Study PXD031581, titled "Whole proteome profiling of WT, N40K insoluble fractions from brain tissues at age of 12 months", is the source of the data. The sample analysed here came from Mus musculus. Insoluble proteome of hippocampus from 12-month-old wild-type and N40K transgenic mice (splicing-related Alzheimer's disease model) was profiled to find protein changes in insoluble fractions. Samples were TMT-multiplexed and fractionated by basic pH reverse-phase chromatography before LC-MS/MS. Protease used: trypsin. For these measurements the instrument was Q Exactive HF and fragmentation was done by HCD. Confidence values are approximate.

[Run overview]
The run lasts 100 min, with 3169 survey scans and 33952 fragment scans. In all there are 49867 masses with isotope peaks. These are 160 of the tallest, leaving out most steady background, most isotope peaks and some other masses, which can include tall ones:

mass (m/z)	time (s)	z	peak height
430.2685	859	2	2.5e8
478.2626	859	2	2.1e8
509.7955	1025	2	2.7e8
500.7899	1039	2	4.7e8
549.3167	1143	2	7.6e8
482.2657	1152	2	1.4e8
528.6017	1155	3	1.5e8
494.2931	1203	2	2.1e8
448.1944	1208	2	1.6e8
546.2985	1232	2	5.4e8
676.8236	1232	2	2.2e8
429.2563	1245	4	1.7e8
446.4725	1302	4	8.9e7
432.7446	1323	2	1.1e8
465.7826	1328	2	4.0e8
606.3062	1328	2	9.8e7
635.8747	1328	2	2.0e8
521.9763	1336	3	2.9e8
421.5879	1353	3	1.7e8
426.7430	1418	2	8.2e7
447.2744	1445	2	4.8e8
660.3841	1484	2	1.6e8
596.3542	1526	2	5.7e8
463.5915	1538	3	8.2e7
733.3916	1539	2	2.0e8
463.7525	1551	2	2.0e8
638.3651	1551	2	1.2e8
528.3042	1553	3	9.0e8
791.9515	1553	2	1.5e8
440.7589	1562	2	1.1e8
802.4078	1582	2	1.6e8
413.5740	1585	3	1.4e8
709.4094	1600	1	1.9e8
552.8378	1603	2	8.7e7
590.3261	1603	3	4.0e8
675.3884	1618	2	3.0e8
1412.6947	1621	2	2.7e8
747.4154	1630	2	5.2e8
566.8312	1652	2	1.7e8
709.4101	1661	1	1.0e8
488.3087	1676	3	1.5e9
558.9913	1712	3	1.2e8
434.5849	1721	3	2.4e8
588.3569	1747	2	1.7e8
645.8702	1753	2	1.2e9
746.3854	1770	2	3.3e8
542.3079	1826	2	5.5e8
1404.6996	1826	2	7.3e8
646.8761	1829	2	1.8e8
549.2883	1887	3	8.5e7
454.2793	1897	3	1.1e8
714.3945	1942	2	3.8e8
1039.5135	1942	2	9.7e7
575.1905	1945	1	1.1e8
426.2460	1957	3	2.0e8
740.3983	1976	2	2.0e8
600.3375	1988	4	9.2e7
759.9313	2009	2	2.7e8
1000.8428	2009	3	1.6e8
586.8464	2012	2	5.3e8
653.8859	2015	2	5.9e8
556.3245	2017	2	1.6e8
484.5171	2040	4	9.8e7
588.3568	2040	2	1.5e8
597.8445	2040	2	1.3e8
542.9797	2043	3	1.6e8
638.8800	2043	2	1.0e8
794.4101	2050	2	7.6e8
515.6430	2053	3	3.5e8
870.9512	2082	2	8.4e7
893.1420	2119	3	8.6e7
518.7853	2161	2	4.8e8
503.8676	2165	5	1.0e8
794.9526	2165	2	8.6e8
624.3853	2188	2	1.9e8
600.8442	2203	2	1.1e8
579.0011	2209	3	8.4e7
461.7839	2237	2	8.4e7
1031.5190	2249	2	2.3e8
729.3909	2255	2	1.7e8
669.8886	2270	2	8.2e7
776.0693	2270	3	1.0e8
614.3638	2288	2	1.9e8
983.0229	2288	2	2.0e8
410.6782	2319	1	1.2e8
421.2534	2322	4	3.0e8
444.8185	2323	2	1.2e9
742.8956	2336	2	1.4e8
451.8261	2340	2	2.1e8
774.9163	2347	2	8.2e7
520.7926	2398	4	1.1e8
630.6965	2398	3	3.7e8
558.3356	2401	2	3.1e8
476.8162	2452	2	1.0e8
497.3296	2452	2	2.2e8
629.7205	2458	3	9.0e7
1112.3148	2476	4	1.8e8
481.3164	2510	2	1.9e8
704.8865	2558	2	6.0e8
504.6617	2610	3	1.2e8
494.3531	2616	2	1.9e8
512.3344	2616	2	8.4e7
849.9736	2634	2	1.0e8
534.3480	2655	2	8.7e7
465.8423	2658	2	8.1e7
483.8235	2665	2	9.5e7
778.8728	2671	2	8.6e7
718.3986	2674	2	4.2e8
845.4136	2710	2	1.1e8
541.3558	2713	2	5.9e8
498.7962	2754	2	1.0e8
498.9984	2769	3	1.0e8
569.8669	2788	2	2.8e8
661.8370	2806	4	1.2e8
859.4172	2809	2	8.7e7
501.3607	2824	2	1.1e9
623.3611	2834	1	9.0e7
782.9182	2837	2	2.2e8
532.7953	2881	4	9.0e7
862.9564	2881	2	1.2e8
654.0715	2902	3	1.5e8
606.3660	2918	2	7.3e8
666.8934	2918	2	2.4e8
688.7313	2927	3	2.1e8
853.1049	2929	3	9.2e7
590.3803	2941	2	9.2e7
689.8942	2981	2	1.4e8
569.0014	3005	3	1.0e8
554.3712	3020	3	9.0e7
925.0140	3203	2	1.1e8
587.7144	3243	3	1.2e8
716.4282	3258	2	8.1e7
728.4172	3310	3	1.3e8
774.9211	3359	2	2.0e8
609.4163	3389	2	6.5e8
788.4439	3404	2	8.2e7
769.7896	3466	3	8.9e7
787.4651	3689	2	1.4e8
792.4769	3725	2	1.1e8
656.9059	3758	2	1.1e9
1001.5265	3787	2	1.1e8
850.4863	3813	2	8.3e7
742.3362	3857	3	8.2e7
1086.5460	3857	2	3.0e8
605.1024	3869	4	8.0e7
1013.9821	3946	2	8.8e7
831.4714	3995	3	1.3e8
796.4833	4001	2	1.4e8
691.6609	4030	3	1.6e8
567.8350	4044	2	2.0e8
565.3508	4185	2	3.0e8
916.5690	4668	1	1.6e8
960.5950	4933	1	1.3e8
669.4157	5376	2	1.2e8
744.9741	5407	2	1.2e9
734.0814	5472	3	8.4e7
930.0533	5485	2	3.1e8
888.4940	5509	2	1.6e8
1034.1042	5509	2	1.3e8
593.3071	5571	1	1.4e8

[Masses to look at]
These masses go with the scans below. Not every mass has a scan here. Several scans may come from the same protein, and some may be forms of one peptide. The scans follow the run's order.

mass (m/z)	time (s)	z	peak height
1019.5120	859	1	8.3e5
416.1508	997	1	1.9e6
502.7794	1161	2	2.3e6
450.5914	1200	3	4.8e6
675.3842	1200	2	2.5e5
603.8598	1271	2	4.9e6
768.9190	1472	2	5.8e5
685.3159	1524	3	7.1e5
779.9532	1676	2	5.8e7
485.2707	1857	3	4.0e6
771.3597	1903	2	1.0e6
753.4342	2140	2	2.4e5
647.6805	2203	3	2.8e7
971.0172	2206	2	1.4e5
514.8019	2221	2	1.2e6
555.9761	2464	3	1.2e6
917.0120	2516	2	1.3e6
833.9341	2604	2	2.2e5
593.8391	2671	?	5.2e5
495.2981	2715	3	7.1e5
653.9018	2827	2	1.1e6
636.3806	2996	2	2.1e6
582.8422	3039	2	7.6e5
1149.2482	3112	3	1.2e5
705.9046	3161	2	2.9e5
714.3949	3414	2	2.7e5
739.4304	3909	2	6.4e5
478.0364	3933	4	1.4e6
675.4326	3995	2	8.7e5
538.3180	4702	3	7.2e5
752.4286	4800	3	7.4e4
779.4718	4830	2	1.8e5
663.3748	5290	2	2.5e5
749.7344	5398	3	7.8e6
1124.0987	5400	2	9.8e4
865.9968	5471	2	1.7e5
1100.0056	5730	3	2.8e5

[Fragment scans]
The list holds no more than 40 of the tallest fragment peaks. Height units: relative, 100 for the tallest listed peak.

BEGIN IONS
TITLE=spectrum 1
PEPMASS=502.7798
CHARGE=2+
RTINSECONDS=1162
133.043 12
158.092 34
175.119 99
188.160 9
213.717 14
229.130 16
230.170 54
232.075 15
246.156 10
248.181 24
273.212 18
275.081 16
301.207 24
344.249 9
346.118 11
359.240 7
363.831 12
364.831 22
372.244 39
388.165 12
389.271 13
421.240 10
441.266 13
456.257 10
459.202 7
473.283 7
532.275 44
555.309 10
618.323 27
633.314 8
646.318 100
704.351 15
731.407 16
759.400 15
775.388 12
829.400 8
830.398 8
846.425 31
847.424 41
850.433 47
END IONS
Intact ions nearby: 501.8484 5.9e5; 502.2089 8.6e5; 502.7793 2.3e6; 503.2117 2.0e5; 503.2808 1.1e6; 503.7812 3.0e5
Rank 1: (tmt)-AAC(cam)NLAR, 99%
From: ATP-dependent 6-phosphofructokinase, platelet type (Pfkp, Q9WUA3)
Ions assigned:
175.12	y1
246.16	y2
359.24	y3
473.28	y4
633.31	y5
704.35	y6
301.21	b1
372.24	b2
532.28	b3
646.32	b4
759.40	b5
158.09	y1-NH3
229.13	y2-NH3
456.26	y4-NH3
273.21	a1
344.25	a2
618.32	a4
731.41	a5
232.08	AC(cam) internal
275.08	C(cam)N internal
346.12	AC(cam)N internal
388.17	C(cam)NL internal
459.20	AC(cam)NL internal
133.04	immonium C(cam)
230.17	cleaved tag

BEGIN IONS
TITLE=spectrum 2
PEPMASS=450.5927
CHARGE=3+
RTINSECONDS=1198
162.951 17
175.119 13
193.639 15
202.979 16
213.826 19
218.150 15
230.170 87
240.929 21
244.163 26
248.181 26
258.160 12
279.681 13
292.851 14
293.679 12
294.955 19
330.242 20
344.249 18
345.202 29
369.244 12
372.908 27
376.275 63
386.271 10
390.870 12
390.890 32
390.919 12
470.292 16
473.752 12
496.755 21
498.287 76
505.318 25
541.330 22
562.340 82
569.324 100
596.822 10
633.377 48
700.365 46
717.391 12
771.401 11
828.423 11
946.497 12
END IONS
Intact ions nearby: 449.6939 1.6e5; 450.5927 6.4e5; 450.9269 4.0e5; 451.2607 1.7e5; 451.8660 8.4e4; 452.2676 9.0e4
Rank 1: (tmt)-REAMAGEK(tmt), 99%
From: IQ motif and SEC7 domain-containing protein 3 (Iqsec3, Q3TES0)
Ions assigned:
376.28	y1
505.32	y2
562.34	y3
633.38	y4
386.27	b1
193.64	b1(2+)
258.16	b2(2+)
293.68	b3(2+)
717.39	b4
498.29	b2-NH3
569.32	b3-NH3
700.37	b4-NH3
771.40	b5-NH3
828.42	b6-NH3
230.17	cleaved tag

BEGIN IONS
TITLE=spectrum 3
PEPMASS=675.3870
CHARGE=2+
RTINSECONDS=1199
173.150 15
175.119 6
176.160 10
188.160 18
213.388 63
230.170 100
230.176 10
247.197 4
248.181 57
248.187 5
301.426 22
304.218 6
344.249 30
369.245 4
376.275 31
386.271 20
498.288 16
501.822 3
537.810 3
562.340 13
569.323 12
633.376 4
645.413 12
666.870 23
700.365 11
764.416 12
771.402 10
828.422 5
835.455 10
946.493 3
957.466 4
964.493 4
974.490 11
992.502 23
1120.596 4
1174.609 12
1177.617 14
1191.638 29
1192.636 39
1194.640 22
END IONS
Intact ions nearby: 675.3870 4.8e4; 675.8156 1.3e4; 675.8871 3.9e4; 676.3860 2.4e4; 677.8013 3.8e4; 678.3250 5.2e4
The same neutral mass as scan 2, at another charge and at about the same time. Shared peaks include scan 2's b1, y1, y3 and y4.
Rank 1: (tmt)-REAMAGEK(tmt), 99%
From: IQ motif and SEC7 domain-containing protein 3 (Iqsec3, Q3TES0)
Ions assigned:
376.28	y1
562.34	y3
633.38	y4
764.42	y5
835.46	y6
964.49	y7
386.27	b1
974.49	b7
946.49	y7-H2O
498.29	b2-NH3
569.32	b3-NH3
700.37	b4-NH3
771.40	b5-NH3
828.42	b6-NH3
957.47	b7-NH3
666.87	precursor-NH3(2+)
230.17	cleaved tag

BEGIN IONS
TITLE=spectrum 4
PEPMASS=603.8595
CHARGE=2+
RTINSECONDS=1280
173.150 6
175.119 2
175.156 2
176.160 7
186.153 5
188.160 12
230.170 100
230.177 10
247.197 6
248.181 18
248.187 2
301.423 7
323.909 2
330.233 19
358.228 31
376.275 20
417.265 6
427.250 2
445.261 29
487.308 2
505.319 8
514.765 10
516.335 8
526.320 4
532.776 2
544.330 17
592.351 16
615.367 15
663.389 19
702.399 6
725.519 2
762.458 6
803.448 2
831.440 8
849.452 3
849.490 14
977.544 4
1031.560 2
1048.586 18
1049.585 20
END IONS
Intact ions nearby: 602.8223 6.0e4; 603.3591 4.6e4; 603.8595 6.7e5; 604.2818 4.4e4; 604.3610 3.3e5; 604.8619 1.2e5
Rank 1: (tmt)-QSVASEK(tmt), 99%
From: Brefeldin A-inhibited guanine nucleotide-exchange protein 2 (Arfgef2, A2A5R2)
Ions assigned:
376.28	y1
505.32	y2
592.35	y3
663.39	y4
762.46	y5
849.49	y6
358.23	b1
445.26	b2
544.33	b3
615.37	b4
702.40	b5
831.44	b6
487.31	y2-H2O
427.25	b2-H2O
526.32	b3-H2O
330.23	a1
417.27	a2
516.34	a3
803.45	a6
230.17	cleaved tag

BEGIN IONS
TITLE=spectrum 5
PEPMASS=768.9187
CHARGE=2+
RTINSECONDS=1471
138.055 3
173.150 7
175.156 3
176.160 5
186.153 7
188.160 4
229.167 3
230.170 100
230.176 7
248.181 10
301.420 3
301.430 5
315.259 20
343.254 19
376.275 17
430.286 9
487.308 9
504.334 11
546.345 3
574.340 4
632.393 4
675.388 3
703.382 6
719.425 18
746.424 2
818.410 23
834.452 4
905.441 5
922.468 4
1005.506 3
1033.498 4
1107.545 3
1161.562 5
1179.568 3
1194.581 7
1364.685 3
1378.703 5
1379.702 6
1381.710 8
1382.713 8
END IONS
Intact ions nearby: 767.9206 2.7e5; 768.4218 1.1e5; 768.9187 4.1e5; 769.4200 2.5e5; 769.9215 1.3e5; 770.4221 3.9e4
Rank 1: (tmt)-LSGSEDSQQK(tmt), 99%
From: Ankyrin repeat domain-containing protein 26 (Ankrd26, Q811D2)
Ions assigned:
376.28	y1
504.33	y2
632.39	y3
719.43	y4
834.45	y5
1107.55	y8
1194.58	y9
343.25	b1
430.29	b2
487.31	b3
574.34	b4
703.38	b5
818.41	b6
905.44	b7
1033.50	b8
1161.56	b9
315.26	a1
546.35	a4
675.39	a5
1005.51	a8
230.17	cleaved tag

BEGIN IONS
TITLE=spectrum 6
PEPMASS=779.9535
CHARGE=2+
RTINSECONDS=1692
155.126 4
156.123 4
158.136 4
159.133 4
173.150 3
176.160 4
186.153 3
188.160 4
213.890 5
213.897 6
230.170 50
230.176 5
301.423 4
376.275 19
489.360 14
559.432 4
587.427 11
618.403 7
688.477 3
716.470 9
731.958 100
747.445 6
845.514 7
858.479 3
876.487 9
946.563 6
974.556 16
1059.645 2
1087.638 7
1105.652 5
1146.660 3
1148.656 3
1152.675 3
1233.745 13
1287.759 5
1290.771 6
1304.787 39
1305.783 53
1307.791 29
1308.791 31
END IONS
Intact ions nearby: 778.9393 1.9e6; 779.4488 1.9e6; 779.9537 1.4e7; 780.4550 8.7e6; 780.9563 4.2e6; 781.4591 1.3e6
Rank 1: not identified

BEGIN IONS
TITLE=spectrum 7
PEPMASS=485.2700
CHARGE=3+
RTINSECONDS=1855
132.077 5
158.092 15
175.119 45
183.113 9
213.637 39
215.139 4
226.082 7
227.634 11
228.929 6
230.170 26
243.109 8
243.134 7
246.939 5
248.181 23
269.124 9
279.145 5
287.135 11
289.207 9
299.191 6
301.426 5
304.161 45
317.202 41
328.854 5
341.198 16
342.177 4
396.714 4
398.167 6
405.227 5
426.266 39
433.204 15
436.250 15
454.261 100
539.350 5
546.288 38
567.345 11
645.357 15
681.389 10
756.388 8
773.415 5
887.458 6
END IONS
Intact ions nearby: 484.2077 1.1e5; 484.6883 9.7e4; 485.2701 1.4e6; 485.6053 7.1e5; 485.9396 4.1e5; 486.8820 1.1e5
Rank 1: (tmt)-SHLNQVLEER, 99%
From: Ankyrin repeat domain-containing protein 26 (Ankrd26, Q811D2)
Ions assigned:
175.12	y1
304.16	y2
433.20	y3
546.29	y4
645.36	y5
773.42	y6
887.46	y7
317.20	b1
454.26	b2
227.63	b2(2+)
567.35	b3
681.39	b4
341.20	b4(2+)
405.23	b5(2+)
158.09	y1-NH3
287.14	y2-NH3
756.39	y6-NH3
436.25	b2-H2O
396.71	b5-NH3(2+)
289.21	a1
426.27	a2
539.35	a3
215.14	LE-CO internal
243.11	NQ internal
243.13	LE internal
342.18	NQV internal
230.17	cleaved tag

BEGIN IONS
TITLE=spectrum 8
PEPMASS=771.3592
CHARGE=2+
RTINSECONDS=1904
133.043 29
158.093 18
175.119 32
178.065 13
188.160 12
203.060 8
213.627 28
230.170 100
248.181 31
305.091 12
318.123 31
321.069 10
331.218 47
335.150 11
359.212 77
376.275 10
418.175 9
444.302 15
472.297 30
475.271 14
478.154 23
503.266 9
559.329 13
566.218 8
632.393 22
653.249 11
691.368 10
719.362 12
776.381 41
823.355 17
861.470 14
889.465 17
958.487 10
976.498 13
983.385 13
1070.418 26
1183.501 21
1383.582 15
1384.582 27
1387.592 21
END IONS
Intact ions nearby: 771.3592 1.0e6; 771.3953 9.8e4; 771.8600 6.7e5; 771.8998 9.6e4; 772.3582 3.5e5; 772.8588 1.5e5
Rank 1: (tmt)-EISC(cam)GLSAC(cam)C(cam)R, 99%
From: Ubiquitin carboxyl-terminal hydrolase 32 (Usp32, F8VPZ3)
Ions assigned:
175.12	y1
335.15	y2
566.22	y4
653.25	y5
823.36	y7
983.39	y8
1070.42	y9
1183.50	y10
359.21	b1
472.30	b2
559.33	b3
719.36	b4
776.38	b5
889.47	b6
976.50	b7
158.09	y1-NH3
318.12	y2-NH3
478.15	y3-NH3
958.49	b7-H2O
331.22	a1
444.30	a2
691.37	a4
861.47	a6
305.09	SC(cam)G internal
321.07	C(cam)C(cam) internal
418.18	ISC(cam)G internal
133.04	immonium C(cam)
230.17	cleaved tag

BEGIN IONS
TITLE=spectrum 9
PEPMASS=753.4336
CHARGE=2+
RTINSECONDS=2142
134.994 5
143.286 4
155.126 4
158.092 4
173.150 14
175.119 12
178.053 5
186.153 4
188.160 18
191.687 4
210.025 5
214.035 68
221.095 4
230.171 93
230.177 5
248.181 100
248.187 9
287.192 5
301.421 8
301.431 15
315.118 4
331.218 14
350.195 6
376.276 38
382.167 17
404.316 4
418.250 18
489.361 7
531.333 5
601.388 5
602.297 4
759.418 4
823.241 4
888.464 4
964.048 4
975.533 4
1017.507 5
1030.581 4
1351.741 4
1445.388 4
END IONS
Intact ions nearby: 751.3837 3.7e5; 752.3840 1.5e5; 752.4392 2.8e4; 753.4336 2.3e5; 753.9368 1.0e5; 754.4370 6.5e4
Rank 1: (tmt)-TSLNNEELK(tmt), 99%
From: Protein unc-13 homolog C (Unc13c, Q8K0T7)
Ions assigned:
376.28	y1
489.36	y2
975.53	y6
331.22	b1
418.25	b2
531.33	b3
759.42	b5
888.46	b6
1017.51	b7
230.17	cleaved tag

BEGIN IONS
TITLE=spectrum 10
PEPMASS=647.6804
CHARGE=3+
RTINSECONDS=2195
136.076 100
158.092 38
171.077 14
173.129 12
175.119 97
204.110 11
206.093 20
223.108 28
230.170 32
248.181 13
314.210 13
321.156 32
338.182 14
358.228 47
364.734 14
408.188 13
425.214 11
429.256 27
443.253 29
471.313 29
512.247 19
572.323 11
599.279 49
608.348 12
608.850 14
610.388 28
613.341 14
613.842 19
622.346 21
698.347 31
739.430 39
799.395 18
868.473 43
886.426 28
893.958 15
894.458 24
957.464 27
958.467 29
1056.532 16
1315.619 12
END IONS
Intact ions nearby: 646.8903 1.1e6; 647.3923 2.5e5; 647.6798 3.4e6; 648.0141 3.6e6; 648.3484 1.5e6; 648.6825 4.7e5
Rank 1: (tmt)-QIREEVASTVSSSYR, 99%
From: Microtubule-associated protein 6 (Map6, Q7TSJ2)
Ions assigned:
175.12	y1
338.18	y2
425.21	y3
512.25	y4
599.28	y5
698.35	y6
799.40	y7
886.43	y8
957.46	y9
1056.53	y10
358.23	b1
471.31	b2
314.21	b3(2+)
443.25	b5(2+)
622.35	b9(2+)
158.09	y1-NH3
321.16	y2-NH3
408.19	y3-NH3
610.39	b3-NH3
739.43	b4-NH3
868.47	b5-NH3
613.34	b9-H2O(2+)
136.08	immonium Y
230.17	cleaved tag
613.84	b9-H2O(2+) M+1
958.47	y9 M+1

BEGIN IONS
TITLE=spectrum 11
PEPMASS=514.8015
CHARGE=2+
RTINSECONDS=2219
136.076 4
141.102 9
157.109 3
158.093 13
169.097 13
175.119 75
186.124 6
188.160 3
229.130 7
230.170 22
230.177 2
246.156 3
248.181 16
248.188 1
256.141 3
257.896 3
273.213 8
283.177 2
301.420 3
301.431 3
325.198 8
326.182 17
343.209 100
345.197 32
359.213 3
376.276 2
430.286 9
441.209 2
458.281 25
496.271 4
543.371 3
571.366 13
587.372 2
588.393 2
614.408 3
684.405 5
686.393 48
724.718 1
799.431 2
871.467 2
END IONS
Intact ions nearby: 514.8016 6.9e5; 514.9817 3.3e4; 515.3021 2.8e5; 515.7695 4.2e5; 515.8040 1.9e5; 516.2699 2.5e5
Rank 1: (tmt)-DLLDPAR, 85%
From: E3 ubiquitin-protein transferase MAEA (Maea, Q4VC33)
Ions assigned:
175.12	y1
246.16	y2
343.21	y3
684.41	y6
345.20	b1
458.28	b2
571.37	b3
686.39	b4
157.11	y1-H2O
158.09	y1-NH3
229.13	y2-NH3
325.20	y3-H2O
326.18	y3-NH3
441.21	y4-NH3
430.29	a2
543.37	a3
141.10	PA-CO internal
169.10	PA internal
230.17	cleaved tag

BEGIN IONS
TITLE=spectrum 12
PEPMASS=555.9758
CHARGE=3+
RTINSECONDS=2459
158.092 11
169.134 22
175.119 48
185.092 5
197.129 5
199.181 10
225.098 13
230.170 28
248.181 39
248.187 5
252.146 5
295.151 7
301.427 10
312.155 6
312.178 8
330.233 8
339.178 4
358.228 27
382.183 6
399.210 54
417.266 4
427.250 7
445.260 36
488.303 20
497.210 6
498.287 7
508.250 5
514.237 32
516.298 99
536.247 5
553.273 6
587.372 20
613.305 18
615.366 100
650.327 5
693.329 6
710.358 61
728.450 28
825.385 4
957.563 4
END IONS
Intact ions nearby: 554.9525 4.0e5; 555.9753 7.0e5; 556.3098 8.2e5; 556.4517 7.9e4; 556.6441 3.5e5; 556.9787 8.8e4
Rank 1: (tmt)-QSAVLLDPVDSHR, 99%
From: Family with sequence similarity 217, member B (Fam217b, A2AJW5)
Ions assigned:
175.12	y1
312.18	y2
399.21	y3
514.24	y4
613.31	y5
710.36	y6
825.39	y7
358.23	b1
445.26	b2
516.30	b3
615.37	b4
728.45	b5
158.09	y1-NH3
295.15	y2-NH3
382.18	y3-NH3
497.21	y4-NH3
693.33	y6-NH3
427.25	b2-H2O
498.29	b3-H2O
330.23	a1
417.27	a2
488.30	a3
587.37	a4
169.13	PV-CO internal
197.13	PV internal
225.10	SH internal
312.16	DPV internal
536.25	PVDSH internal
230.17	cleaved tag

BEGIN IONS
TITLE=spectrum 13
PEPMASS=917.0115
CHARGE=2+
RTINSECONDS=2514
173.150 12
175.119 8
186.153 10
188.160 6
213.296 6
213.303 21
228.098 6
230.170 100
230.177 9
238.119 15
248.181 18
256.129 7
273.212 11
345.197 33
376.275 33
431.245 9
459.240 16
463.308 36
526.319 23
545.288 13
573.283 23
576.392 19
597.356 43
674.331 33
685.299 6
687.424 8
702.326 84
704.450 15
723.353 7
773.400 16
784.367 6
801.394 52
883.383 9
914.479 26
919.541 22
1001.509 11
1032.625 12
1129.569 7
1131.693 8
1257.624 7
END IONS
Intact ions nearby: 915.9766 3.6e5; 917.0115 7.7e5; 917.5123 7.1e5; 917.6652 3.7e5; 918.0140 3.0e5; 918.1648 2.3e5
Rank 1: (tmt)-DNNEVLSQQLSK(tmt), 99%
From: Ankyrin repeat domain-containing protein 26 (Ankrd26, Q811D2)
Ions assigned:
376.28	y1
463.31	y2
576.39	y3
704.45	y4
919.54	y6
1032.63	y7
1131.69	y8
345.20	b1
459.24	b2
573.28	b3
702.33	b4
801.39	b5
914.48	b6
1001.51	b7
1129.57	b8
1257.62	b9
687.42	y4-NH3
685.30	b4-NH3
784.37	b5-NH3
431.25	a2
545.29	a3
674.33	a4
773.40	a5
230.17	cleaved tag

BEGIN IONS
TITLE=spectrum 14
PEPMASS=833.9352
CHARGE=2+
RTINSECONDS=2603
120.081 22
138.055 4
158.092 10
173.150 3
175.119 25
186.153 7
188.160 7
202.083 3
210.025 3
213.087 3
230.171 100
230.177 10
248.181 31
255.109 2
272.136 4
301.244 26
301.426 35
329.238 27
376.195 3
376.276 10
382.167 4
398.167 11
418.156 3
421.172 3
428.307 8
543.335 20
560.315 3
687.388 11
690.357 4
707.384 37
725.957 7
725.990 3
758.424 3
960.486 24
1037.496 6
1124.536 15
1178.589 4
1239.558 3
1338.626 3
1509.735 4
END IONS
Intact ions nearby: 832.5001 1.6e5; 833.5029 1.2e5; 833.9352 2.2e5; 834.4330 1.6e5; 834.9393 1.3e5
Rank 1: (tmt)-VVDSGASDFAISNR, 99%
From: Alpha-mannosidase 2x (Man2a2, Q8BRK9)
Ions assigned:
175.12	y1
376.20	y3
560.32	y5
707.38	y6
1037.50	y10
1124.54	y11
1239.56	y12
1338.63	y13
329.24	b1
428.31	b2
543.34	b3
687.39	b5
758.42	b6
960.49	b8
1178.59	b10
158.09	y1-NH3
272.14	y2-NH3
690.36	y6-NH3
301.24	a1
202.08	SN internal
421.17	ASDF internal
120.08	immonium F
230.17	cleaved tag

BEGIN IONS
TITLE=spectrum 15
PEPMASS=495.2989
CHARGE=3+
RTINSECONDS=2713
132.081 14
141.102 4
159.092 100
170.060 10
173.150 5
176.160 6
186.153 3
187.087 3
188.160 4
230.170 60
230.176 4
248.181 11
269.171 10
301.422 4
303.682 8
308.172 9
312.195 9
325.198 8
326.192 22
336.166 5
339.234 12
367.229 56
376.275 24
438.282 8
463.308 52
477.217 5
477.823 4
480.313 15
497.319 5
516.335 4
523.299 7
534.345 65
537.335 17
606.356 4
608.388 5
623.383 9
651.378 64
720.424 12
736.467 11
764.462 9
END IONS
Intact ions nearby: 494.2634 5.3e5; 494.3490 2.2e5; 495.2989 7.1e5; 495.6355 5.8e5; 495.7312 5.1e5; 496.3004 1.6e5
Rank 1: (tmt)-HLGNLWASK(tmt), 99%
From: Cilia- and flagella-associated protein 276 (Cfap276, Q9DAD0)
Ions assigned:
376.28	y1
463.31	y2
534.35	y3
720.42	y4
367.23	b1
480.31	b2
537.34	b3
269.17	b3(2+)
651.38	b4
326.19	b4(2+)
764.46	b5
516.34	y3-H2O
339.23	a1
623.38	a4
736.47	a5
159.09	immonium W
230.17	cleaved tag

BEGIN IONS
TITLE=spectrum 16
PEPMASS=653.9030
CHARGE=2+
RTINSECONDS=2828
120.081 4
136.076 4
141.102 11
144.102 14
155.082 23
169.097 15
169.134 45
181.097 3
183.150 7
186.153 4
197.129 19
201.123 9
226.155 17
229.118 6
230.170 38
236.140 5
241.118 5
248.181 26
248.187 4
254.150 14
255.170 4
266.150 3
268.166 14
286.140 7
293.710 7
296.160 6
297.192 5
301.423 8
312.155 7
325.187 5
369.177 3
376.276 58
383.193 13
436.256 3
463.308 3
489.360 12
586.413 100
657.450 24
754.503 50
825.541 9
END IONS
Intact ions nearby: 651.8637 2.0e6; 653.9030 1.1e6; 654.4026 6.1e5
Rank 1: DLGPVAPAPIK(tmt), 99%
From: Microtubule-associated protein 6 (Map6, Q7TSJ2)
Ions assigned:
376.28	y1
489.36	y2
586.41	y3
657.45	y4
754.50	y5
825.54	y6
229.12	b2
286.14	b3
383.19	b4
201.12	a2
141.10	AP-CO internal
155.08	GP internal
169.10	AP internal
169.13	PV-CO internal
197.13	PV internal
254.15	GPV internal
266.15	PAP internal
268.17	LGP internal
325.19	GPVA internal
436.26	PVAPA internal
230.17	cleaved tag

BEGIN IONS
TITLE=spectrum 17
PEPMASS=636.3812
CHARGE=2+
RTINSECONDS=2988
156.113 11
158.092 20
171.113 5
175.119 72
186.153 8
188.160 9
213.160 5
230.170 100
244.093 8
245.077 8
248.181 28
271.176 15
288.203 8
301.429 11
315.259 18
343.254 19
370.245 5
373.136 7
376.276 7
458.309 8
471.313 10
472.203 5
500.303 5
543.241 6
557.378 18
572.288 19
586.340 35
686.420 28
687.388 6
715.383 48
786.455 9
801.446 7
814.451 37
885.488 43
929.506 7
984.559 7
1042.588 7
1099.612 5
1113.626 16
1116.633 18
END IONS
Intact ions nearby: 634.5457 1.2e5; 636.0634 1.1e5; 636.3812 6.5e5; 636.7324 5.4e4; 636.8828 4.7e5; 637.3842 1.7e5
Rank 1: (tmt)-LQDEVAVLR, 99%
From: Ankyrin repeat domain-containing protein 26 (Ankrd26, Q811D2)
Ions assigned:
175.12	y1
288.20	y2
458.31	y4
557.38	y5
686.42	y6
801.45	y7
929.51	y8
343.25	b1
471.31	b2
586.34	b3
715.38	b4
814.45	b5
885.49	b6
984.56	b7
158.09	y1-NH3
271.18	y2-NH3
370.25	y3-NH3
315.26	a1
687.39	a4
786.46	a5
171.11	VA internal
213.16	VL internal
244.09	QD internal
245.08	DE internal
373.14	QDE internal
472.20	QDEV internal
230.17	cleaved tag

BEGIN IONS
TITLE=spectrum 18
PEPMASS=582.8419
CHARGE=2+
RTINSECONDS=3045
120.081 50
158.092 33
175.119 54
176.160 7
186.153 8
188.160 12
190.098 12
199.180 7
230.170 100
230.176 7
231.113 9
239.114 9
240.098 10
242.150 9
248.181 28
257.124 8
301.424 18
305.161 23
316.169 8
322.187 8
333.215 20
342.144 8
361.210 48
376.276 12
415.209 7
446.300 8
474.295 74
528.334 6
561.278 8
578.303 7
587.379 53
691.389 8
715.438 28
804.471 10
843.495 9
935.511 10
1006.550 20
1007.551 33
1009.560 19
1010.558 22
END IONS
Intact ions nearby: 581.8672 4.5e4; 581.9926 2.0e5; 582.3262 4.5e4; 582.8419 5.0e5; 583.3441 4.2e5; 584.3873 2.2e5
Rank 1: (tmt)-MLIQQFR, 99%
From: E3 ubiquitin-protein transferase MAEA (Maea, Q4VC33)
Ions assigned:
175.12	y1
322.19	y2
578.30	y4
691.39	y5
804.47	y6
361.21	b1
474.30	b2
587.38	b3
715.44	b4
843.50	b5
158.09	y1-NH3
305.16	y2-NH3
561.28	y4-NH3
333.22	a1
446.30	a2
242.15	IQ internal
257.12	QQ internal
120.08	immonium F
230.17	cleaved tag

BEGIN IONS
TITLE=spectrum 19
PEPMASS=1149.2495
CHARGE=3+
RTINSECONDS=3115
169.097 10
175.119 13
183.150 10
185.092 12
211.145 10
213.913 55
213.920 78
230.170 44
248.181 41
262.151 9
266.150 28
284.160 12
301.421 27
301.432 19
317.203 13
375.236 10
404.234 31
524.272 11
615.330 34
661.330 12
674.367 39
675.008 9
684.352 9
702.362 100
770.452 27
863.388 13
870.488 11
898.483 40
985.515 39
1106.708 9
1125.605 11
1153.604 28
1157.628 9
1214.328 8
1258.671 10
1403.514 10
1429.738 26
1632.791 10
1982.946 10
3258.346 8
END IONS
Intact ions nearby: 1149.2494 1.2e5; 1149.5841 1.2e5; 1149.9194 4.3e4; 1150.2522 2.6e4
Rank 1: (tmt)-SSPGGSPVSPAPPLTDHSDGNTGGSSVGPQLLSR via the M+1 peak, 90%
From: Inactive tyrosine-protein kinase PRAG1 (Prag1, Q571I4)
Ions assigned:
175.12	y1
262.15	y2
375.24	y3
770.45	y7
1157.63	y12
1258.67	y13
1429.74	y15
317.20	b1
404.23	b2
615.33	b5
702.36	b6
898.48	b8
985.52	b9
1153.60	b11
684.35	b6-H2O
674.37	a6
870.49	a8
1125.61	a11
169.10	PA internal
183.15	PL-CO internal
185.09	SP internal
211.15	PL internal
266.15	PAP internal
284.16	SPV internal
524.27	PPLTD internal
661.33	PPLTDH internal
230.17	cleaved tag

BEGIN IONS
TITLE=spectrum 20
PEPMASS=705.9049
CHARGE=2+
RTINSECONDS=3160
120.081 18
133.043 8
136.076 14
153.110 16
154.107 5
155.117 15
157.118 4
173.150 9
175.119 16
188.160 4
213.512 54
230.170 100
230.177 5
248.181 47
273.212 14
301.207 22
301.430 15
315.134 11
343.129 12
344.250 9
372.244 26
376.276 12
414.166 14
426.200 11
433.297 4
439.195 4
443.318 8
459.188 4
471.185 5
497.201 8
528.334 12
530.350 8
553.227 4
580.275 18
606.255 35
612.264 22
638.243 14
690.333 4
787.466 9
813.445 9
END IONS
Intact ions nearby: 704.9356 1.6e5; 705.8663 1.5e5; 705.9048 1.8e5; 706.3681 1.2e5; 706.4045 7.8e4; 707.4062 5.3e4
Rank 1: none found

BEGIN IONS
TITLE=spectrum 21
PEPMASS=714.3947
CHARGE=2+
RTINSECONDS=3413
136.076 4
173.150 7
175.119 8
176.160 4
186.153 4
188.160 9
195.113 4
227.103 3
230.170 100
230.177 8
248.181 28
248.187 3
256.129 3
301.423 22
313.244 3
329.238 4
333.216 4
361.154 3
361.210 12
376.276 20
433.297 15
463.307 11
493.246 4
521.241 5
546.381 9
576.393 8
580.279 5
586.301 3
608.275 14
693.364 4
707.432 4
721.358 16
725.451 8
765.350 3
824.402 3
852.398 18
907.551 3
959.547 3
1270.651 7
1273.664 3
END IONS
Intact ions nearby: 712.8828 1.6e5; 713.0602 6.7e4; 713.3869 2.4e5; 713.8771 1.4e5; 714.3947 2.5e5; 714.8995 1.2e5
Rank 1: (tmt)-MC(cam)SLMLSK(tmt), 99%
From: Eukaryotic translation initiation factor 4 gamma 2 (Eif4g2, Q62448)
Ions assigned:
376.28	y1
463.31	y2
576.39	y3
707.43	y4
907.55	y6
361.21	b1
521.24	b2
608.28	b3
721.36	b4
852.40	b5
333.22	a1
493.25	a2
580.28	a3
693.36	a4
824.40	a5
361.15	C(cam)SL internal
230.17	cleaved tag

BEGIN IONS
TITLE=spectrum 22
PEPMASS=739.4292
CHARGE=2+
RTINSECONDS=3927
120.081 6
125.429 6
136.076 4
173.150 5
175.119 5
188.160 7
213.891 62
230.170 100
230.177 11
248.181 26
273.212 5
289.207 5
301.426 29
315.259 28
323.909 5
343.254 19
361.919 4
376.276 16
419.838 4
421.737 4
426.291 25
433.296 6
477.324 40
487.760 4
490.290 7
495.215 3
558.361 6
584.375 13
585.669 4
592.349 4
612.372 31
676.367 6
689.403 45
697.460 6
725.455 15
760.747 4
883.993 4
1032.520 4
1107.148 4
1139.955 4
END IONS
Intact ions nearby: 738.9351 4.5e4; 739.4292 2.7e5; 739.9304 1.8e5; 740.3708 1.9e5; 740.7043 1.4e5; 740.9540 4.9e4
Rank 1: (tmt)-LM(ox)WIPDTK(tmt), 99%
From: DDB1- and CUL4-associated factor 7 (Dcaf7, P61963)
Ions assigned:
376.28	y1
477.32	y2
592.35	y3
689.40	y4
343.25	b1
490.29	b2
676.37	b3
426.29	b2-CH4SO
612.37	b3-CH4SO
725.46	b4-CH4SO
315.26	a1
230.17	cleaved tag

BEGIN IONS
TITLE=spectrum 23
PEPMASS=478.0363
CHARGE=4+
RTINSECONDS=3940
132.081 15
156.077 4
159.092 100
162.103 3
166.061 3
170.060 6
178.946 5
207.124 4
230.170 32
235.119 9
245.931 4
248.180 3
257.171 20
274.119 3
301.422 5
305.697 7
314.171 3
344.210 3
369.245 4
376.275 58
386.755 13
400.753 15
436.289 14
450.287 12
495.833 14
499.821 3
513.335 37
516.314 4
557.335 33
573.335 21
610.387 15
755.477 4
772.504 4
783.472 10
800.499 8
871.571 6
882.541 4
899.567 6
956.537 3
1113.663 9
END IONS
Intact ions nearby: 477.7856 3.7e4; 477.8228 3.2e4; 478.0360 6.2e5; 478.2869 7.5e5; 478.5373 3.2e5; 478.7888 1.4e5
Rank 1: (tmt)-RFGPLVVDWPHK(tmt), 99%
From: Cytoplasmic polyadenylation element binding protein 2 (Cpeb2, E9Q5X2) (or a close relative)
Ions assigned:
376.28	y1
513.34	y2
257.17	y2(2+)
610.39	y3
305.70	y3(2+)
344.21	b4(2+)
800.50	b5
400.75	b5(2+)
899.57	b6
450.29	b6(2+)
499.82	b7(2+)
1113.66	b8
557.34	b8(2+)
516.31	b2-NH3
573.34	b3-NH3
783.47	b5-NH3
882.54	b6-NH3
772.50	a5
871.57	a6
207.12	PH-CO internal
235.12	PH internal
314.17	VVD internal
159.09	immonium W
230.17	cleaved tag

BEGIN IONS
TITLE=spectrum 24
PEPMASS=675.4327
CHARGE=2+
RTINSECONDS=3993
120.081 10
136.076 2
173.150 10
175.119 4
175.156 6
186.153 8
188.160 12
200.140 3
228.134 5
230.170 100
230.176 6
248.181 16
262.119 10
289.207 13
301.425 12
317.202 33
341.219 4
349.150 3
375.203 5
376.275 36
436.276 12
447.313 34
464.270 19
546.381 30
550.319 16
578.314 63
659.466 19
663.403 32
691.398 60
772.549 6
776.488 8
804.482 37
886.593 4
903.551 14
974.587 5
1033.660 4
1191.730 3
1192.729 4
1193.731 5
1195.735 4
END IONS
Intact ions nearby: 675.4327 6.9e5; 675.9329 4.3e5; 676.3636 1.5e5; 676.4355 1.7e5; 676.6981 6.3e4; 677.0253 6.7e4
Rank 1: (tmt)-SFNLIVAK(tmt), 99%
From: Carnitine O-palmitoyltransferase 2, mitochondrial (Cpt2, P52825)
Ions assigned:
376.28	y1
447.31	y2
546.38	y3
659.47	y4
772.55	y5
886.59	y6
1033.66	y7
317.20	b1
464.27	b2
578.31	b3
691.40	b4
804.48	b5
903.55	b6
974.59	b7
289.21	a1
436.28	a2
550.32	a3
663.40	a4
776.49	a5
200.14	NL-CO internal
228.13	NL internal
262.12	FN internal
341.22	NLI internal
375.20	FNL internal
120.08	immonium F
230.17	cleaved tag

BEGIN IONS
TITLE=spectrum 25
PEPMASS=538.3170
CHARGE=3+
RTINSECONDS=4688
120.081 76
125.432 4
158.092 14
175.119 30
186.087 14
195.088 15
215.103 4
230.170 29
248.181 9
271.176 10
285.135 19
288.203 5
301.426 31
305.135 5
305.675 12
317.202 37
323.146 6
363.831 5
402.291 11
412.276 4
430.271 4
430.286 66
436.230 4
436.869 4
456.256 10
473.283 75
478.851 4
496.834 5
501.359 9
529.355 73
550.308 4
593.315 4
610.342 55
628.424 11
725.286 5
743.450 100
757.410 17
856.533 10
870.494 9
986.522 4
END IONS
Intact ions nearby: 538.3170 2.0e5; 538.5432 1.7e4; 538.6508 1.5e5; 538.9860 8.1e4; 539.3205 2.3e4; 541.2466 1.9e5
Rank 1: (tmt)-SIVVDLFHGQLR, 99%
From: Ubiquitin carboxyl-terminal hydrolase 32 (Usp32, F8VPZ3)
Ions assigned:
175.12	y1
288.20	y2
473.28	y4
610.34	y5
305.68	y5(2+)
757.41	y6
870.49	y7
317.20	b1
430.29	b2
529.36	b3
628.42	b4
743.45	b5
856.53	b6
158.09	y1-NH3
271.18	y2-NH3
456.26	y4-NH3
593.32	y5-NH3
412.28	b2-H2O
402.29	a2
501.36	a3
186.09	GQ internal
195.09	HG internal
215.10	VD internal
285.14	FH internal
323.15	HGQ internal
436.23	HGQL internal
120.08	immonium F
230.17	cleaved tag

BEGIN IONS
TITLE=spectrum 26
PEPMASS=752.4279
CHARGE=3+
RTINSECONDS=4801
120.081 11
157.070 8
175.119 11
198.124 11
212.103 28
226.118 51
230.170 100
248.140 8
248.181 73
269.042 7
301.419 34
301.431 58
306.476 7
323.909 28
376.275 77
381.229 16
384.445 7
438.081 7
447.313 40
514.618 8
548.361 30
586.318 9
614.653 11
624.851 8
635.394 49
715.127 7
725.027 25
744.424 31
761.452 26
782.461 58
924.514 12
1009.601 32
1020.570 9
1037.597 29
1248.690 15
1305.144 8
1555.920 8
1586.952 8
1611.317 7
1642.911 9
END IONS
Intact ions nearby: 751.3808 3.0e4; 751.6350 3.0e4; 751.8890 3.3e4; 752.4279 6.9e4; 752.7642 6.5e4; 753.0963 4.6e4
Rank 1: (tmt)-FRLDYLPNPQFSTAK(tmt), 99%
From: Plexin-D1 (Plxnd1, Q3UH93)
Ions assigned:
376.28	y1
447.31	y2
548.36	y3
635.39	y4
782.46	y5
761.45	b4
381.23	b4(2+)
924.51	b5
1037.60	b6
1248.69	b8
624.85	b8(2+)
744.42	b4-NH3
1020.57	b6-NH3
1009.60	a6
198.12	PQ-CO internal
212.10	PN internal
226.12	PQ internal
120.08	immonium F
230.17	cleaved tag

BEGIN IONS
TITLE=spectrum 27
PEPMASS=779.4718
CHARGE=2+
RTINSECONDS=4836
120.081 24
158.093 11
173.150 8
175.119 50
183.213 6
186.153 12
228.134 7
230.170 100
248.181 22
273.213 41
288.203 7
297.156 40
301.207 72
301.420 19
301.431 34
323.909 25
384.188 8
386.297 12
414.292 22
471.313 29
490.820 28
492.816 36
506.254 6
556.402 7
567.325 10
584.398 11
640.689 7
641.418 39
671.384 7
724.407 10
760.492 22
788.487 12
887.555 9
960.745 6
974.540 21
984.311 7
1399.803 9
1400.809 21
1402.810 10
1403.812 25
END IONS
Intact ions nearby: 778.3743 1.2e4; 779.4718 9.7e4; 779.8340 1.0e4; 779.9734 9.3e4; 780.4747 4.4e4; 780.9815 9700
Rank 1: (tmt)-ALGLGFVSPAQLR, 99%
From: ATP synthase mitochondrial F1 complex assembly factor 1 (Atpaf1, Q811I0)
Ions assigned:
175.12	y1
288.20	y2
671.38	y6
974.54	y9
301.21	b1
414.29	b2
471.31	b3
584.40	b4
641.42	b5
788.49	b6
887.56	b7
158.09	y1-NH3
567.33	y5-NH3
273.21	a1
386.30	a2
556.40	a4
760.49	a6
228.13	GLG internal
297.16	PAQ internal
384.19	SPAQ internal
120.08	immonium F
230.17	cleaved tag

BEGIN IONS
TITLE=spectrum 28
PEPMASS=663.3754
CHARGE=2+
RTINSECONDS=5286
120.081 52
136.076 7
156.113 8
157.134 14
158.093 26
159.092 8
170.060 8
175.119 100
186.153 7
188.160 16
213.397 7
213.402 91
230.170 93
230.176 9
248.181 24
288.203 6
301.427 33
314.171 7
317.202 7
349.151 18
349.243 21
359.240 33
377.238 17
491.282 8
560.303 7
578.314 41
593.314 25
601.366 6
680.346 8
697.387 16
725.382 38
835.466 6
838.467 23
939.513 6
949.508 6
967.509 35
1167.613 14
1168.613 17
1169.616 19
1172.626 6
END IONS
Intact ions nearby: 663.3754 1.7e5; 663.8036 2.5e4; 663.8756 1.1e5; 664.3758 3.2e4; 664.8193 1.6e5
Rank 1: (tmt)-FNSFLEALR, 99%
From: X-ray repair cross-complementing protein 5 (Xrcc5, P27641)
Ions assigned:
175.12	y1
288.20	y2
359.24	y3
601.37	y5
835.47	y7
949.51	y8
377.24	b1
491.28	b2
578.31	b3
725.38	b4
838.47	b5
967.51	b6
158.09	y1-NH3
560.30	b3-H2O
349.24	a1
697.39	a4
939.51	a6
314.17	LEA internal
349.15	NSF internal
120.08	immonium F
230.17	cleaved tag

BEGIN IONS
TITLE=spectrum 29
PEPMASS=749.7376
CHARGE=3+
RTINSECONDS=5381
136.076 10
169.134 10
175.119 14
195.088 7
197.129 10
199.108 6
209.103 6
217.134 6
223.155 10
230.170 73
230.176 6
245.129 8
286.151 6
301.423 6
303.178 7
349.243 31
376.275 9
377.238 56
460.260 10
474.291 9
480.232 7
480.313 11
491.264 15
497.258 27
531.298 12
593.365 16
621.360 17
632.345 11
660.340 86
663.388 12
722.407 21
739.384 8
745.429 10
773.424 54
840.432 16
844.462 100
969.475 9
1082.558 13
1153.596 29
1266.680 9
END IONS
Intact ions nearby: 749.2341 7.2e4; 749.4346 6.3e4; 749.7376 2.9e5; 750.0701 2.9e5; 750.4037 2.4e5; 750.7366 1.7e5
Rank 1: (tmt)-TEAEIAHIALETLEGHQR, 99%
From: Flotillin-1 (Flot1, O08917)
Ions assigned:
175.12	y1
303.18	y2
497.26	y4
739.38	y6
840.43	y7
969.48	y8
1082.56	y9
1153.60	y10
1266.68	y11
460.26	b2
531.30	b3
660.34	b4
773.42	b5
844.46	b6
491.26	b7(2+)
286.15	y2-NH3
480.23	y4-NH3
632.35	a4
745.43	a5
195.09	GH internal
209.10	AH internal
230.17	cleaved tag

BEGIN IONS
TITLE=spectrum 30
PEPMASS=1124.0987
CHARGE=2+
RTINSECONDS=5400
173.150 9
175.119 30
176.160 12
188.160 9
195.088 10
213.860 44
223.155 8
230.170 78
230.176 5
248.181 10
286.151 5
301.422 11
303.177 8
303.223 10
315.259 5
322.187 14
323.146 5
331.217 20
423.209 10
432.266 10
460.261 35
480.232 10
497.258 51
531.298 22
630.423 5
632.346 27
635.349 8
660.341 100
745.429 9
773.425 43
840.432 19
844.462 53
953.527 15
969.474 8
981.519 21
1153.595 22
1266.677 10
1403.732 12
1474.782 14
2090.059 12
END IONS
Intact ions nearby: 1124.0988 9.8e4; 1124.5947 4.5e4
Same neutral mass as scan 29, at another charge and at about the same time. Shared peaks include that scan's b6, y1, y2, y4, y7, y8, y10 and y11.
Rank 1: (tmt)-TEAEIAHIALETLEGHQR, 99%
From: Flotillin-1 (Flot1, O08917)
Ions assigned:
175.12	y1
303.18	y2
497.26	y4
840.43	y7
969.47	y8
1153.60	y10
1266.68	y11
1403.73	y12
1474.78	y13
331.22	b1
460.26	b2
531.30	b3
660.34	b4
773.43	b5
844.46	b6
981.52	b7
286.15	y2-NH3
423.21	y3-NH3
480.23	y4-NH3
303.22	a1
432.27	a2
632.35	a4
745.43	a5
953.53	a7
195.09	GH internal
322.19	IAH internal
323.15	GHQ internal
230.17	cleaved tag

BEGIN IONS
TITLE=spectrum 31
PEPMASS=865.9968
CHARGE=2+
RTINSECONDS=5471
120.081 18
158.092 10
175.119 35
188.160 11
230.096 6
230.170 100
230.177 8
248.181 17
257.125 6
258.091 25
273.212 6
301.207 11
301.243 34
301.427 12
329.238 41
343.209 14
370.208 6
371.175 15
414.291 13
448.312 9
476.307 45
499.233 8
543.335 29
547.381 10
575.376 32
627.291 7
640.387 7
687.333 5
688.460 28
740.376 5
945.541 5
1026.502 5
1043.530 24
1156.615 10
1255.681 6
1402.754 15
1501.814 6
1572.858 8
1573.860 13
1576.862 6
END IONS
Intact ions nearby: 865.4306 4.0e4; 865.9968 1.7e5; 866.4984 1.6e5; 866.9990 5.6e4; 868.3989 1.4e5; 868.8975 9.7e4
Rank 1: (tmt)-VFVLPC(cam)IQQIQ(deam)R, 55%; alternatively (tmt)-VFVLPC(cam)IQQ(deam)IQR, 20%; alternatively (tmt)-VFVLPC(cam)IQ(deam)QIQR, 20%
Localization is not certain.
From: Flotillin-1 (Flot1, O08917)
Ions assigned, taking the likeliest candidate:
175.12	y1
1043.53	y8
1156.62	y9
1255.68	y10
1402.75	y11
329.24	b1
476.31	b2
575.38	b3
688.46	b4
945.54	b6
158.09	y1-NH3
1026.50	y8-NH3
301.24	a1
448.31	a2
547.38	a3
230.10	PC(cam)-CO internal
257.13	QQ internal
258.09	PC(cam) internal
370.21	IQQ internal
371.18	LPC(cam) internal
499.23	PC(cam)IQ internal
627.29	PC(cam)IQQ internal
740.38	PC(cam)IQQI internal
120.08	immonium F
230.17	cleaved tag

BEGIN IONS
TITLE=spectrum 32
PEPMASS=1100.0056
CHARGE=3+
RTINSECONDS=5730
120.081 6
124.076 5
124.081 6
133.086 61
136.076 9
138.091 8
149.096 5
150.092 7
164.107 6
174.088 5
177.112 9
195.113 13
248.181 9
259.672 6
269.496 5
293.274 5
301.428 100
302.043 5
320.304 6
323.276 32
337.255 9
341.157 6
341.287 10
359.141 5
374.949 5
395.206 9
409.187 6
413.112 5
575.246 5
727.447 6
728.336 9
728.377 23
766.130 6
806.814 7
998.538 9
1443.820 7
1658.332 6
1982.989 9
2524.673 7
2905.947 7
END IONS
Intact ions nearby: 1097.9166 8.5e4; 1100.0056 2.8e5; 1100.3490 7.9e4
Rank 1: no confident match

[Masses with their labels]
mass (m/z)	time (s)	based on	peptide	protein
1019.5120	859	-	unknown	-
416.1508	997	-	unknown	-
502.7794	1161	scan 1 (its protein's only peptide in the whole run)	(tmt)-AAC(cam)NLAR	Pfkp (rests on one peptide)
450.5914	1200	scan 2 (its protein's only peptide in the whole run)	(tmt)-REAMAGEK(tmt)	Iqsec3 (rests on one peptide)
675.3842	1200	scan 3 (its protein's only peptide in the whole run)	(tmt)-REAMAGEK(tmt)	Iqsec3 (rests on one peptide)
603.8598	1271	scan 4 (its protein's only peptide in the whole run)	(tmt)-QSVASEK(tmt)	Arfgef2 (rests on one peptide)
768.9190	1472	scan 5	(tmt)-LSGSEDSQQK(tmt)	Ankrd26
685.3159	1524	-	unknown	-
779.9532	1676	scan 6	unknown	-
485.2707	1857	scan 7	(tmt)-SHLNQVLEER	Ankrd26
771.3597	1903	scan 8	(tmt)-EISC(cam)GLSAC(cam)C(cam)R	Usp32
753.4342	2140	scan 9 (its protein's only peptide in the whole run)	(tmt)-TSLNNEELK(tmt)	Unc13c (rests on one peptide)
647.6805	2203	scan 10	(tmt)-QIREEVASTVSSSYR	Map6
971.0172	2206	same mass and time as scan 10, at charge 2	(tmt)-QIREEVASTVSSSYR	Map6
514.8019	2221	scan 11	(tmt)-DLLDPAR	Maea
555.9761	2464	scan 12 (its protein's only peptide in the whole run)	(tmt)-QSAVLLDPVDSHR	Fam217b (rests on one peptide)
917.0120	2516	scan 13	(tmt)-DNNEVLSQQLSK(tmt)	Ankrd26
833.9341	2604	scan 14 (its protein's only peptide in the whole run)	(tmt)-VVDSGASDFAISNR	Man2a2 (rests on one peptide)
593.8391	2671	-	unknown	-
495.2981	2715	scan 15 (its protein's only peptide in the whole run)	(tmt)-HLGNLWASK(tmt)	Cfap276 (rests on one peptide)
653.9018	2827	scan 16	DLGPVAPAPIK(tmt)	Map6
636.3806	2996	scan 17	(tmt)-LQDEVAVLR	Ankrd26
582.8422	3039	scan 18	(tmt)-MLIQQFR	Maea
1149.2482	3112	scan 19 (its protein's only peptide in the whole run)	(tmt)-SSPGGSPVSPAPPLTDHSDGNTGGSSVGPQLLSR via the M+1 peak	Prag1 (rests on one peptide)
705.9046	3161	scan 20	unknown	-
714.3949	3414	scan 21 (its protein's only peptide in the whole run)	(tmt)-MC(cam)SLMLSK(tmt)	Eif4g2 (rests on one peptide)
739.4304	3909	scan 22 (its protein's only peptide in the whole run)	(tmt)-LM(ox)WIPDTK(tmt)	Dcaf7 (rests on one peptide)
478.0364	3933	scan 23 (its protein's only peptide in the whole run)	(tmt)-RFGPLVVDWPHK(tmt)	Cpeb2 (or a close relative) (rests on one peptide)
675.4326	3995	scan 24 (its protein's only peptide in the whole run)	(tmt)-SFNLIVAK(tmt)	Cpt2 (rests on one peptide)
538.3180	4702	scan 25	(tmt)-SIVVDLFHGQLR	Usp32
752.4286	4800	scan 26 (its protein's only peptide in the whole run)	(tmt)-FRLDYLPNPQFSTAK(tmt)	Plxnd1 (rests on one peptide)
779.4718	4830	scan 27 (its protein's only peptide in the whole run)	(tmt)-ALGLGFVSPAQLR	Atpaf1 (rests on one peptide)
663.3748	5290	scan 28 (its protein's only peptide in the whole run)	(tmt)-FNSFLEALR	Xrcc5 (rests on one peptide)
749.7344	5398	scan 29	(tmt)-TEAEIAHIALETLEGHQR	Flot1
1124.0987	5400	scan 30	(tmt)-TEAEIAHIALETLEGHQR	Flot1
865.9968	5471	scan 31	(tmt)-VFVLPC(cam)IQQIQ(deam)R (site uncertain)	Flot1
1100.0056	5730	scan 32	unknown	-

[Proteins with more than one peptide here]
- Scans 5, 7, 13 and 17: 4 peptides of Ankyrin repeat domain-containing protein 26 (Ankrd26, Q811D2). These scans cover residues 518-527, 821-830, 889-897 and 1006-1017 of its 1581 residues.
- Scans 8 and 25: 2 peptides of Ubiquitin carboxyl-terminal hydrolase 32 (Usp32, F8VPZ3). These scans cover residues 252-262 and 877-888 of its 1604 residues.
- Scans 10 and 16: 2 peptides of Microtubule-associated protein 6 (Map6, Q7TSJ2). These scans cover residues 417-431 and 652-662 of its 906 residues.
- Scans 11 and 18: 2 peptides of E3 ubiquitin-protein transferase MAEA (Maea, Q4VC33). These scans cover residues 256-262 and 265-271 of its 396 residues.
- Scans 29, 30 and 31: 2 peptides of Flotillin-1 (Flot1, O08917). These scans cover residues 29-40 and 92-109 of its 428 residues.